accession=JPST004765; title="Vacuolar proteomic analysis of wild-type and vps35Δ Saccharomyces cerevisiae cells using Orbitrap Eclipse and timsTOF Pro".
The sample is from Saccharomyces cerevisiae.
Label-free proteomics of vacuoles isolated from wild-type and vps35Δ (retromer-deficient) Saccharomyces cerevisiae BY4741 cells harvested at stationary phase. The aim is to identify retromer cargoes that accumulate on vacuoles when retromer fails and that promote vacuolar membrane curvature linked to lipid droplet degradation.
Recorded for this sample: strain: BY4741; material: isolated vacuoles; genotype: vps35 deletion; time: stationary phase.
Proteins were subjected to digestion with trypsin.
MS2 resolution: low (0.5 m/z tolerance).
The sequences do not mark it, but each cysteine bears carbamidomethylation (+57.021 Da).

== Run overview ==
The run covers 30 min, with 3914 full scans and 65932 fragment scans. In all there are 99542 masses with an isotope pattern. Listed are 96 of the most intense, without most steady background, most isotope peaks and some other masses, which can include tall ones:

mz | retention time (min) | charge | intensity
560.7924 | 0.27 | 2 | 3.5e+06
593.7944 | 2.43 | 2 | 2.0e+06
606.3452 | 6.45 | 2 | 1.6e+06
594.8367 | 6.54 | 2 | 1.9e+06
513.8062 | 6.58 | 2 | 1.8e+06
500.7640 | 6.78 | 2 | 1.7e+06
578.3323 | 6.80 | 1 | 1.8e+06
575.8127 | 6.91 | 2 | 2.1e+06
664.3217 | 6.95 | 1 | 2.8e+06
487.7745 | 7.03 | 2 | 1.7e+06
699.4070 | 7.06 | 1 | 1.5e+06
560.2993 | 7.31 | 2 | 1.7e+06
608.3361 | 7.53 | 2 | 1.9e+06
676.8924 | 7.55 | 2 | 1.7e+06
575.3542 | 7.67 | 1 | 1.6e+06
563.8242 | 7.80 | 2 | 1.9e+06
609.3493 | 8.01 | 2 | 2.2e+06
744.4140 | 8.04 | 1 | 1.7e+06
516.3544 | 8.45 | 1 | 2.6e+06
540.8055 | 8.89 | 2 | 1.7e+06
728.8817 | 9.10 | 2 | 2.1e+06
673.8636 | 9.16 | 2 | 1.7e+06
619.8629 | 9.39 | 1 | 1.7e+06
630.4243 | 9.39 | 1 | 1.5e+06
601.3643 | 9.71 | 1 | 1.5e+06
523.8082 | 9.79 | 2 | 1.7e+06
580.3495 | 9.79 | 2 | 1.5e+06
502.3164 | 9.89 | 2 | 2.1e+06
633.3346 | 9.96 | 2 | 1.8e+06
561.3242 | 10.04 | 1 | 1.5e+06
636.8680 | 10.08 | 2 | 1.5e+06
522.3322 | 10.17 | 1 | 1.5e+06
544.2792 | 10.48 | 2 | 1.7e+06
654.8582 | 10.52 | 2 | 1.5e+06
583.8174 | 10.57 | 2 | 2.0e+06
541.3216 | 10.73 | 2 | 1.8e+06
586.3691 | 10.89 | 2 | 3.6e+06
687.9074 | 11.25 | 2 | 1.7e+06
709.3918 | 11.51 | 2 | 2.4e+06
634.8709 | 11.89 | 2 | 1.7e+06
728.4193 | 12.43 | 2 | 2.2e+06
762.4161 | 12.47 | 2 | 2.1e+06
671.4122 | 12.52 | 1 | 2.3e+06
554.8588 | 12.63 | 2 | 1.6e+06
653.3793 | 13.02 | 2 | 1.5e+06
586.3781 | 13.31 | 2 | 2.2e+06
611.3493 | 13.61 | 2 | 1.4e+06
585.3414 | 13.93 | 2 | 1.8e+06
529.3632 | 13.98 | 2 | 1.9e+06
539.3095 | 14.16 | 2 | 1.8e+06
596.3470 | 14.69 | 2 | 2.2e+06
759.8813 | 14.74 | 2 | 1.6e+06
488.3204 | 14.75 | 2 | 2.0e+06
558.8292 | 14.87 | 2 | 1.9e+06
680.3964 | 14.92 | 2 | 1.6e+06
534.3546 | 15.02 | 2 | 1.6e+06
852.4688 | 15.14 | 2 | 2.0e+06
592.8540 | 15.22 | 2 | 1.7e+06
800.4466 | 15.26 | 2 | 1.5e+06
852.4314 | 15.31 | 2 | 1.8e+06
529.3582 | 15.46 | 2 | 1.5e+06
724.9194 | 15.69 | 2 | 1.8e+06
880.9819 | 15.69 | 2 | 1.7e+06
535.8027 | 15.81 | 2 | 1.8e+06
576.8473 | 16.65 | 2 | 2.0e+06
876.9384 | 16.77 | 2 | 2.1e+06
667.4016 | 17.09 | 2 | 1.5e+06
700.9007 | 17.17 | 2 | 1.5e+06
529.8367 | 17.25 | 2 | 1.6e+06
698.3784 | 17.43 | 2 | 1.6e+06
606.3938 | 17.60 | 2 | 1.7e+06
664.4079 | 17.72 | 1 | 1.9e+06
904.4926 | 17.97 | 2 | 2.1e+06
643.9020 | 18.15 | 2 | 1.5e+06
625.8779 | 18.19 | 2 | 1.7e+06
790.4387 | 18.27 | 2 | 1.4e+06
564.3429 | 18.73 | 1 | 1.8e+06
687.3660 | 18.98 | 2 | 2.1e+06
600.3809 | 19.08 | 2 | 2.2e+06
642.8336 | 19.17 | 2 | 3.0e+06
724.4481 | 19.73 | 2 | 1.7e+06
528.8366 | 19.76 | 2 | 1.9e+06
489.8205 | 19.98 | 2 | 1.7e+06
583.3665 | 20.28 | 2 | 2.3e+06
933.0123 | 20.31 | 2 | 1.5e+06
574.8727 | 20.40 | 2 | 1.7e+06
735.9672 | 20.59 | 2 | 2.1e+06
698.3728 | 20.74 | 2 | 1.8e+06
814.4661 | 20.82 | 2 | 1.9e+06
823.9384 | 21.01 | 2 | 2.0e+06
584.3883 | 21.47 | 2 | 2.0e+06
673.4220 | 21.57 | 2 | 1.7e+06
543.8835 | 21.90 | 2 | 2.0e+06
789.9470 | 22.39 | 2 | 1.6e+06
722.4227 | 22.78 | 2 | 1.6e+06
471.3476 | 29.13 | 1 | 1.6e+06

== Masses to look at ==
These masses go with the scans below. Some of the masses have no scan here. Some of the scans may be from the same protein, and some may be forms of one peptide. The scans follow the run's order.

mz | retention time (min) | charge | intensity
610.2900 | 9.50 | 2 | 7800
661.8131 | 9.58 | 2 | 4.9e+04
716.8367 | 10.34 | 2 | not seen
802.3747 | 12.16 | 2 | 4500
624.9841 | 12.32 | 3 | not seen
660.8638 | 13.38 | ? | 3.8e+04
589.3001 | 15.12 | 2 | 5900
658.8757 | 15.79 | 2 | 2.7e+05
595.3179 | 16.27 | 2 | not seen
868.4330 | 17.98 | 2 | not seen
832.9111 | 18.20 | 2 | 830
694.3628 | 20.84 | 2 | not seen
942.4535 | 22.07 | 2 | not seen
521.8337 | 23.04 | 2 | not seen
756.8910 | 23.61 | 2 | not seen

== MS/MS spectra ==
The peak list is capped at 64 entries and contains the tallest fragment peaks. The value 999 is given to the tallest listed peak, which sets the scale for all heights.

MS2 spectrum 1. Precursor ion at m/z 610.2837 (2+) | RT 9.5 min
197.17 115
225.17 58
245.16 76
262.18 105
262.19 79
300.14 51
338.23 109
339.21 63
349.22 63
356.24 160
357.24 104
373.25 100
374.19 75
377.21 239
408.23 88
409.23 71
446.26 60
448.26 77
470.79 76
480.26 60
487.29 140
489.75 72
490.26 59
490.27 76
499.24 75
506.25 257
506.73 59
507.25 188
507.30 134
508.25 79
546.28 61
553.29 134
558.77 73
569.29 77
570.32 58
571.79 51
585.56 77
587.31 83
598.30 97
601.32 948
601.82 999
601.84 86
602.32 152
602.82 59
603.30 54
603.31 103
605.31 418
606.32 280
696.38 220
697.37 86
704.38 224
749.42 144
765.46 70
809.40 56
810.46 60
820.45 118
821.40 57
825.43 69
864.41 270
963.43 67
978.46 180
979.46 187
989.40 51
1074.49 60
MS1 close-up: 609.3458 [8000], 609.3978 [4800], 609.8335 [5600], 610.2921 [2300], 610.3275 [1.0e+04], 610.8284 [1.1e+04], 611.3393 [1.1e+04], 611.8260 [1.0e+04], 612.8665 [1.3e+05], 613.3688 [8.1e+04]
Rank 1: QINCVVEDDK
Chance of being right: 99%
Runners-up: none
Protein: Elongation factor 1-beta (EFB1, P32471)
Peak identities: [(225.17, "b2-17"), (245.16, "y2-17"), (262.18, "y2"), (338.23, "b3-18"), (356.24, "b3"), (377.21, "y3"), (489.75, "y8^2+"), (499.24, "b4-17"), (506.25, "y4"), (546.28, "y9^2+"), (587.31, "y5-18 or a5"), (598.30, "b5-17"), (601.32, "parent-18^2+"), (605.31, "y5"), (696.38, "b6-18"), (704.38, "y6"), (825.43, "b7-18"), (864.41, "y7"), (978.46, "y8"), (1074.49, "y9-17")]

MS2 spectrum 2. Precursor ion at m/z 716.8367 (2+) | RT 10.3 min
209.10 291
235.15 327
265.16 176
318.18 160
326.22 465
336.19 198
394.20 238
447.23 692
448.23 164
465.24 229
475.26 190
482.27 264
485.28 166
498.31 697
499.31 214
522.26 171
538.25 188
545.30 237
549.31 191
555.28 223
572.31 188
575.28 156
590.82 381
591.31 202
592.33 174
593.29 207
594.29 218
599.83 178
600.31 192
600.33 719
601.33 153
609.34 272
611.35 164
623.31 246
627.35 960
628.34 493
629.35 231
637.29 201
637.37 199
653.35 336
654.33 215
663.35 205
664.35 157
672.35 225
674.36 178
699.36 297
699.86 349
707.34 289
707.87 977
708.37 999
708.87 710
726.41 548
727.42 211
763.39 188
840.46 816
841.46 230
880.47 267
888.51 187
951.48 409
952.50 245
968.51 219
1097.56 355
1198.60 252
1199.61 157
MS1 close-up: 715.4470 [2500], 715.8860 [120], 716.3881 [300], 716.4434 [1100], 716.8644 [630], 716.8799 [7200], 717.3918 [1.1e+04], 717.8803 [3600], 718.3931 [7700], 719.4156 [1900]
Rank 1: AYTEQNVETAHVA
Chance of being right: 99%
Runners-up: none
Protein: ATP synthase subunit H, mitochondrial (ATP14, Q12349)
Peak identities: [(235.15, "b2"), (318.18, "b3-18"), (326.22, "y3"), (336.19, "b3"), (447.23, "b4-18"), (448.23, "b4-18 M+1"), (465.24, "b4"), (498.31, "y5"), (499.31, "y5 M+1"), (549.31, "y10^2+"), (575.28, "b5-18"), (593.29, "b5"), (599.83, "y11^2+"), (609.34, "y6-18"), (627.35, "y6"), (628.34, "y6 M+1"), (672.35, "b12^2+ or y12-18^2+"), (707.34, "b6"), (707.87, "parent-18^2+"), (726.41, "y7"), (727.42, "y7 M+1"), (840.46, "y8"), (841.46, "y8 M+1"), (968.51, "y9"), (1097.56, "y10"), (1198.60, "y11"), (1199.61, "y11 M+1")]

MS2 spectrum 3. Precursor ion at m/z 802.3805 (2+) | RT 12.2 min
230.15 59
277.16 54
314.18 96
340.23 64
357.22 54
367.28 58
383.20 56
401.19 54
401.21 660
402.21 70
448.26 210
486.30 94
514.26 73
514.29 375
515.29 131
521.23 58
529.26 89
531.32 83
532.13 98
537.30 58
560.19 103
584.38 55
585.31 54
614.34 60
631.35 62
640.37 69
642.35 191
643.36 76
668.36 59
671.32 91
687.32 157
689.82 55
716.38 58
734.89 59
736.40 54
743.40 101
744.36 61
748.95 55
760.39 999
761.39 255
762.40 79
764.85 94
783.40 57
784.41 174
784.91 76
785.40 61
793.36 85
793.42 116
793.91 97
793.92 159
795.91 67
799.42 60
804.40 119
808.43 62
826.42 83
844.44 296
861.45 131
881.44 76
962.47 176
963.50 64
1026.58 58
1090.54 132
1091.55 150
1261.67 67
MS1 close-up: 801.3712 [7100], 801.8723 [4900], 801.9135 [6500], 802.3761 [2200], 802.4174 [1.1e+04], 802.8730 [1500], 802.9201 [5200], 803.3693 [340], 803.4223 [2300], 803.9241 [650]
Rank 1: DDLGLQTTPSQASDR
Chance of being right: 99%
Runners-up: none
Protein: Inclusion body clearance protein IML2 (IML2, P47031)
Peak identities: [(383.20, "b4-18"), (401.21, "b4"), (402.21, "b4 M+1"), (448.26, "y4"), (486.30, "a5"), (514.29, "b5"), (515.29, "b5 M+1"), (614.34, "a6"), (642.35, "b6"), (643.36, "b6 M+1"), (687.32, "y13^2+"), (743.40, "b7"), (744.36, "b7 M+1"), (760.39, "y7"), (761.39, "y7 M+1"), (793.42, "parent-18^2+"), (826.42, "b8-18"), (844.44, "b8"), (861.45, "y8"), (962.47, "y9"), (963.50, "y9 M+1"), (1090.54, "y10")]

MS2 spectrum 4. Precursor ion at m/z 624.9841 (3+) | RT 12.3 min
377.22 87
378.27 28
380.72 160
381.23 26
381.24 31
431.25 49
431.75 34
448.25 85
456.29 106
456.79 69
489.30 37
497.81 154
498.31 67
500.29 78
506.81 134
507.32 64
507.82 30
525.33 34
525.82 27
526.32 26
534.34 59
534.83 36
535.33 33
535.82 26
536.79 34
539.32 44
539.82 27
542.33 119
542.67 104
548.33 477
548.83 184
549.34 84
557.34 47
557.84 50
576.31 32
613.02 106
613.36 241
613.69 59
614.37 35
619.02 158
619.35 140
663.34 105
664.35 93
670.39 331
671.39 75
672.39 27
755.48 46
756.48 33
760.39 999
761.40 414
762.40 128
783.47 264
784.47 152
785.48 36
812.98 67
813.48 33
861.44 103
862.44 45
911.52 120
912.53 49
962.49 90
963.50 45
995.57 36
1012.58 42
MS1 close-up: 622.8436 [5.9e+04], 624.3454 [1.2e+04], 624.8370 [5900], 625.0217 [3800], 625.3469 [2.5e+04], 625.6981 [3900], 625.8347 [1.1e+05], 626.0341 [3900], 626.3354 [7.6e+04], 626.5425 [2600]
Compared with scan 3, the neutral mass is about 269.18 Da heavier. The peaks in common include that scan's y4, y7, y8 and y9. Shifted by that mass: scan 3's b4 to 670.39 (b6 here), b5 to 783.47 (b7 here), b6 to 911.52 (b8 here), b7 to 1012.58 (b9 here).
Rank 1: LRDDLGLQTTPSQASDR
Chance of being right: 99%
Runners-up: none
Protein: Inclusion body clearance protein IML2 (IML2, P47031)
Peak identities: [(377.22, "y3"), (378.27, "y3 M+1"), (380.72, "y7^2+"), (448.25, "y4"), (456.29, "b8^2+"), (497.81, "b9-18^2+"), (500.29, "b4"), (506.81, "b9^2+"), (548.33, "b10-18^2+"), (557.34, "b10^2+"), (576.31, "y5"), (613.36, "b5"), (619.02, "parent-18^3+"), (663.34, "y6"), (670.39, "b6"), (671.39, "b6 M+1"), (760.39, "y7"), (761.40, "y7 M+1"), (783.47, "b7"), (784.47, "b7 M+1"), (861.44, "y8"), (862.44, "y8 M+1"), (911.52, "b8"), (912.53, "b8 M+1"), (962.49, "y9"), (963.50, "y9 M+1"), (1012.58, "b9")]

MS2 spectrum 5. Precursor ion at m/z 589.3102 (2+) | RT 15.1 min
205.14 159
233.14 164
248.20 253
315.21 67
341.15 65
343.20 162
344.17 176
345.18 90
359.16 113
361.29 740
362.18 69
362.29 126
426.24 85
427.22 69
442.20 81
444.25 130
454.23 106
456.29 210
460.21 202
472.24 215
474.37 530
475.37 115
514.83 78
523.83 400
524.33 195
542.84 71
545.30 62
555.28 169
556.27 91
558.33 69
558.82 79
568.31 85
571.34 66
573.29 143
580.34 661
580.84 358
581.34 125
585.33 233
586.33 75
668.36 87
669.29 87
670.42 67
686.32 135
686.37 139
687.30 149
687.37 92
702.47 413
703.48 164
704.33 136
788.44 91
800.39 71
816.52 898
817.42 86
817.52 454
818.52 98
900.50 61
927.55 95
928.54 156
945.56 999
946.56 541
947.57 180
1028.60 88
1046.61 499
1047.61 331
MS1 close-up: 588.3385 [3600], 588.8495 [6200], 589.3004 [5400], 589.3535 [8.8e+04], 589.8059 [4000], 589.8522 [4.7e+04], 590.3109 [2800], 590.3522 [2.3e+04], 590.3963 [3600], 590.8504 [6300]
Rank 1: MTENDLILTK
Chance of being right: 99%
Runners-up: none
Protein: Inclusion body clearance protein IML2 (IML2, P47031)
Peak identities: [(205.14, "a2"), (233.14, "b2"), (248.20, "y2"), (344.17, "b3-18"), (361.29, "y3"), (362.18, "b3"), (474.37, "y4"), (475.37, "y4 M+1"), (514.83, "y9-18^2+"), (523.83, "y9^2+"), (573.29, "b5-18"), (580.34, "parent-18^2+"), (686.37, "b6-18"), (687.30, "b6-17"), (702.47, "y6"), (703.48, "y6 M+1"), (800.39, "b7-17"), (816.52, "y7"), (927.55, "y8-18"), (928.54, "y8-17"), (945.56, "y8"), (946.56, "y8 M+1"), (1028.60, "y9-18"), (1046.61, "y9"), (1047.61, "y9 M+1")]

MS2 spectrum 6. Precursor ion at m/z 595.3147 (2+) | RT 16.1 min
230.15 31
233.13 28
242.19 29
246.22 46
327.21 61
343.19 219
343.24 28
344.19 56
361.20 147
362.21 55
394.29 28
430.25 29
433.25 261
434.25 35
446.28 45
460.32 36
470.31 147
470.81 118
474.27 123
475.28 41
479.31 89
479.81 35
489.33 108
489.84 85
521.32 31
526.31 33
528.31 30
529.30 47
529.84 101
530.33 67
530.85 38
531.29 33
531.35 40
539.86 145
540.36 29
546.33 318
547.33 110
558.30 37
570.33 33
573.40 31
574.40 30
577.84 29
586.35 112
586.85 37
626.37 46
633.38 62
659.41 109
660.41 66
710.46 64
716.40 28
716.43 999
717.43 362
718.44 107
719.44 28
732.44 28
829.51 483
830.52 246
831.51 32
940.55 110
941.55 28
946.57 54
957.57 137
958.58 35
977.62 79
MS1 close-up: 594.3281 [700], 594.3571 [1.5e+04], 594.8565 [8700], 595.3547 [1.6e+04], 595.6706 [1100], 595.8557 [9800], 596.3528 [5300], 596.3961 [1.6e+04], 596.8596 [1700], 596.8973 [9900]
Rank 1: MTQLGLLNDGK
Chance of being right: 99%
Runners-up: none
Protein: Inclusion body clearance protein IML2 (IML2, P47031)
Peak identities: [(233.13, "b2"), (343.19, "b3-18"), (361.20, "b3"), (433.25, "y4"), (434.25, "y4 M+1"), (446.28, "a4"), (470.31, "y9-18^2+"), (474.27, "b4"), (475.28, "b4 M+1"), (479.31, "y9^2+"), (528.31, "y5-18"), (529.30, "y5-17"), (529.84, "y10^2+"), (531.29, "b5"), (546.33, "y5"), (547.33, "y5 M+1"), (586.35, "parent-18^2+"), (626.37, "b6-18"), (659.41, "y6"), (716.43, "y7"), (717.43, "y7 M+1"), (829.51, "y8"), (830.52, "y8 M+1"), (940.55, "y9-17"), (941.55, "y9-17 M+1"), (957.57, "y9")]

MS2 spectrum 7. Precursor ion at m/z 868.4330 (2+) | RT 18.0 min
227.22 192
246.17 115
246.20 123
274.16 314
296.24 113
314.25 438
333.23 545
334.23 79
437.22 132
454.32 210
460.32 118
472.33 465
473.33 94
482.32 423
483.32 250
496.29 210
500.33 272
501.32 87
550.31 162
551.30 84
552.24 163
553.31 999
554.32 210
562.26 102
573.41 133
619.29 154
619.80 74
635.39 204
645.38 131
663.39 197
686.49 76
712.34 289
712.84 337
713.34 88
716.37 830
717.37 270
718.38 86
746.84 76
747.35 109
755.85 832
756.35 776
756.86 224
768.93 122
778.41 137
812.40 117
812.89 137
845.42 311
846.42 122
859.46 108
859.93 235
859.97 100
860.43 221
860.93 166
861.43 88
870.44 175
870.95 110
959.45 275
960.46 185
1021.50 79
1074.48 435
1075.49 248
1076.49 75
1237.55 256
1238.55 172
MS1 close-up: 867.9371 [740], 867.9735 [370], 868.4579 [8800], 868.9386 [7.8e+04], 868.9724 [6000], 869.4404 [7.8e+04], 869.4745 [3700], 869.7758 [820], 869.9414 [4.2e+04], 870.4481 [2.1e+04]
Rank 1: AEMETGSDQTILTLAR
Chance of being right: 90%
Runners-up: none
Protein: Inclusion body clearance protein IML2 (IML2, P47031)
Peak identities: [(246.20, "y2"), (314.25, "b3-18"), (460.32, "y4"), (562.26, "b5"), (573.41, "y5"), (619.29, "b6"), (686.49, "y6"), (859.46, "parent-18^2+")]

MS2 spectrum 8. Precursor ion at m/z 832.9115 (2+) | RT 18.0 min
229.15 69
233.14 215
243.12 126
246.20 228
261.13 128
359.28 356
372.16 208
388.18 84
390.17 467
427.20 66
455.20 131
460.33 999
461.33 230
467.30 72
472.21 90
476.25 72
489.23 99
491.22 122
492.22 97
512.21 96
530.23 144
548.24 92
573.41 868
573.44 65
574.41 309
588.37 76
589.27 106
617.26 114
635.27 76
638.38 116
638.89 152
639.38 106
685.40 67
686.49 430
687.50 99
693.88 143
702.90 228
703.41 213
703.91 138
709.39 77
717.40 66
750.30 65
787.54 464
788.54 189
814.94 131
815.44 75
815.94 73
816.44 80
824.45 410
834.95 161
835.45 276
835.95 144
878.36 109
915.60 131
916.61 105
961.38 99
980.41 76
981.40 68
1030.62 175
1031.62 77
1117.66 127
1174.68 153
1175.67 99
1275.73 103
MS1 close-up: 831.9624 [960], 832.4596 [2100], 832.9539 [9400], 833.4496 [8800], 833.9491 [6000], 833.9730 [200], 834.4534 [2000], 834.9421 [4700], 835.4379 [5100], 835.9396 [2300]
Relative to scan 7, this peptide measures about 71.04 Da lighter. The peaks in common include that scan's y2, y4, y5 and y6. Moved by the same mass: scan 7's b5 to 491.22 (b4 here), b6 to 548.24 (b5 here).
Rank 1: EMETGSDQTILTLAR
Chance of being right: 99%
Runners-up: none
Protein: Inclusion body clearance protein IML2 (IML2, P47031)
Peak identities: [(229.15, "y2-17"), (233.14, "a2"), (243.12, "b2-18"), (246.20, "y2"), (261.13, "b2"), (359.28, "y3"), (372.16, "b3-18"), (390.17, "b3"), (460.33, "y4"), (461.33, "y4 M+1"), (491.22, "b4"), (530.23, "b5-18"), (548.24, "b5"), (573.41, "y5"), (617.26, "b6-18"), (635.27, "b6"), (638.38, "y12^2+"), (686.49, "y6"), (687.50, "y6 M+1"), (702.90, "y13^2+"), (750.30, "b7"), (787.54, "y7"), (788.54, "y7 M+1"), (878.36, "b8"), (915.60, "y8"), (961.38, "b9-18"), (1030.62, "y9"), (1031.62, "y9 M+1"), (1117.66, "y10"), (1174.68, "y11"), (1175.67, "y11 M+1"), (1275.73, "y12")]

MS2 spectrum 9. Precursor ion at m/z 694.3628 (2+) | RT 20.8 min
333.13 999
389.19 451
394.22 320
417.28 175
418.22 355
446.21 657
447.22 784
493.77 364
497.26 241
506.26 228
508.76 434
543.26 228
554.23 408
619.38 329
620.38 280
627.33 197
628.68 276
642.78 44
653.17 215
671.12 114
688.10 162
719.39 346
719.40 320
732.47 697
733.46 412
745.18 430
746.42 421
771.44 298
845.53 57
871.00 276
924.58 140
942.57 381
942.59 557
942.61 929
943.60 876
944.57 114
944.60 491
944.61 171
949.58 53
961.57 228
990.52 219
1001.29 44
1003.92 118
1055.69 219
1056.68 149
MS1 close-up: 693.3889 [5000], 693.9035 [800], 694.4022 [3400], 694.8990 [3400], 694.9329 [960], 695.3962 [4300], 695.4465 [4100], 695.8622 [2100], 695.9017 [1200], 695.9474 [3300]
Rank 1: GCDLPLLTETIR
Chance of being right: 99%
Runners-up: none
Protein: GPI mannosyltransferase 4 (SMP3, Q04174)
Peak identities: [(333.13, "b3"), (389.19, "y3"), (418.22, "a4"), (446.21, "b4"), (543.26, "b5"), (619.38, "y5"), (732.47, "y6"), (733.46, "y6 M+1"), (845.53, "y7"), (924.58, "y8-18"), (942.61, "y8"), (1055.69, "y9"), (1056.68, "y9 M+1")]

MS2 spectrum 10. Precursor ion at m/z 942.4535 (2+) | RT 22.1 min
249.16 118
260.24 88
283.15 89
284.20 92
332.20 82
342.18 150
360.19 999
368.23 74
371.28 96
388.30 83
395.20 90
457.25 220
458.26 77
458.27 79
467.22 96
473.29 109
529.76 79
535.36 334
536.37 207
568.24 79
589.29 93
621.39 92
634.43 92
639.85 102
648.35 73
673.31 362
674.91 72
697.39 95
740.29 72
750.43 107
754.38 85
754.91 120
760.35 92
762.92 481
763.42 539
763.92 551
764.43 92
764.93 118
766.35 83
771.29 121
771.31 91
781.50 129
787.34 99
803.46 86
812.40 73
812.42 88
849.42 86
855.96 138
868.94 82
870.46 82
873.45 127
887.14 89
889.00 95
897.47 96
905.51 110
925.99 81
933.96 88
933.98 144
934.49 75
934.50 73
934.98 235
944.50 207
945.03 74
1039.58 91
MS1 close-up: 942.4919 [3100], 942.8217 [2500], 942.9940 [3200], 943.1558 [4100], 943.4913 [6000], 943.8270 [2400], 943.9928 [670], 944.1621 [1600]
Rank 1: SSGQPSESIDDFVFQIK
Chance of being right: 99%
Runners-up: none
Protein: Peroxisomal membrane protein PEX17 (PEX17, P40155)
Peak identities: [(260.24, "y2"), (332.20, "a4"), (342.18, "b4-18"), (360.19, "b4"), (371.28, "y3-17"), (388.30, "y3"), (457.25, "b5"), (458.26, "b5 M+1"), (535.36, "y4"), (634.43, "y5"), (673.31, "b7"), (760.35, "b8"), (762.92, "y13^2+"), (781.50, "y6"), (873.45, "b9")]

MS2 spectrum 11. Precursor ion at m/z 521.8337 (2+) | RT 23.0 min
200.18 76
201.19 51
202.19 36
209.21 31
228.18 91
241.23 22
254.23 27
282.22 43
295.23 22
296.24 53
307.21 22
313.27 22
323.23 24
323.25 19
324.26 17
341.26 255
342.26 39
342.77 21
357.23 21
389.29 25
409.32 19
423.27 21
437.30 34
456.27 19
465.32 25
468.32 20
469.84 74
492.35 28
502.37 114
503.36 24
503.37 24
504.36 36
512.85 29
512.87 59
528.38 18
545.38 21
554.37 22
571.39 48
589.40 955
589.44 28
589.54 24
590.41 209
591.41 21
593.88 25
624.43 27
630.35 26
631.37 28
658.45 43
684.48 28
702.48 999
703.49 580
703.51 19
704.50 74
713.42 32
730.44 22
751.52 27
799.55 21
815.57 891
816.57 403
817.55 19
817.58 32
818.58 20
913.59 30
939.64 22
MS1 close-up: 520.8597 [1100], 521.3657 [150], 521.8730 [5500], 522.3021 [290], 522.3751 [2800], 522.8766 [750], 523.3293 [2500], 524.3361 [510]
Rank 1: NLLLSLTLR
Chance of being right: 99%
Runners-up: none
Protein: Inclusion body clearance protein IML2 (IML2, P47031)
Peak identities: [(200.18, "a2"), (228.18, "b2"), (295.23, "y5^2+"), (313.27, "a3"), (323.23, "b3-18"), (341.26, "b3"), (389.29, "y3"), (437.30, "b4-17"), (502.37, "y4"), (503.36, "y4 M+1"), (571.39, "y5-18"), (589.40, "y5"), (684.48, "y6-18"), (702.48, "y6"), (703.49, "y6 M+1"), (815.57, "y7"), (816.57, "y7 M+1")]

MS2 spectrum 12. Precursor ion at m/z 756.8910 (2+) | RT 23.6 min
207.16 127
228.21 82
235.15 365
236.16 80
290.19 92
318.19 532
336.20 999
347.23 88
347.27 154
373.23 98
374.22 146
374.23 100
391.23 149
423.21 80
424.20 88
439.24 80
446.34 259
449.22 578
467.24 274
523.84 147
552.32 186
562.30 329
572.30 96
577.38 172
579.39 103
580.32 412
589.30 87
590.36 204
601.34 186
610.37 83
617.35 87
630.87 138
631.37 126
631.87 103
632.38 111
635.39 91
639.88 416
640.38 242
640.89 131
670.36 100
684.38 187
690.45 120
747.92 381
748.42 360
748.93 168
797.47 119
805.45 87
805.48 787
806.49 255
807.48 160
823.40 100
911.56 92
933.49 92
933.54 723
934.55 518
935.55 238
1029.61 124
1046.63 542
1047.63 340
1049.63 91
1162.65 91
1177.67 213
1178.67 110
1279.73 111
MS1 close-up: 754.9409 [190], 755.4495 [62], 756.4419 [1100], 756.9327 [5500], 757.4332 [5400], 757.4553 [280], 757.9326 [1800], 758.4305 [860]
Rank 1: AYTMLQDIMVTVK
Chance of being right: 99%
Runners-up: none
Protein: Inclusion body clearance protein IML2 (IML2, P47031)
Peak identities: [(207.16, "a2"), (228.21, "y2-18"), (235.15, "b2"), (318.19, "b3-18"), (336.20, "b3"), (347.27, "y3"), (439.24, "a4"), (446.34, "y4"), (449.22, "b4-18"), (467.24, "b4"), (523.84, "y9^2+"), (552.32, "a5"), (562.30, "b5-18"), (577.38, "y5"), (580.32, "b5"), (639.88, "y11^2+"), (690.45, "y6"), (747.92, "parent-18^2+"), (805.48, "y7"), (806.49, "y7 M+1"), (823.40, "b7"), (933.54, "y8"), (934.55, "y8 M+1"), (1029.61, "y9-17"), (1046.63, "y9"), (1047.63, "y9 M+1"), (1177.67, "y10"), (1178.67, "y10 M+1")]

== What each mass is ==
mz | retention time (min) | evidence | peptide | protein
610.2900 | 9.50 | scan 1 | QINCVVEDDK | EFB1
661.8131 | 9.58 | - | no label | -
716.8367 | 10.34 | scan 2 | AYTEQNVETAHVA | ATP14
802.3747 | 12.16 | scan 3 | DDLGLQTTPSQASDR | IML2
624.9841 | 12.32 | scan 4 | LRDDLGLQTTPSQASDR | IML2
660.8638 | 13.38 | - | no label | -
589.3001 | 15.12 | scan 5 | MTENDLILTK | IML2
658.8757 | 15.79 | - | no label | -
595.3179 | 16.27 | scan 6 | MTQLGLLNDGK | IML2
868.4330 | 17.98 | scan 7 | AEMETGSDQTILTLAR | IML2
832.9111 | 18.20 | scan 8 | EMETGSDQTILTLAR | IML2
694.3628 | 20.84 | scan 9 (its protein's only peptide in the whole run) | GCDLPLLTETIR | SMP3 (rests on one peptide)
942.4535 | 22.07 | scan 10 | SSGQPSESIDDFVFQIK | PEX17
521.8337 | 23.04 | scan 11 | NLLLSLTLR | IML2
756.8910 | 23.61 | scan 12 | AYTMLQDIMVTVK | IML2

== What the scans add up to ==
- Scans 3, 4, 5, 6, 7, 8, 11 and 12: 8 peptides of Inclusion body clearance protein IML2 (IML2, P47031). These scans cover residues 59-74, 163-175, 254-270, 506-516, 592-601 and 624-632 of its 731 residues.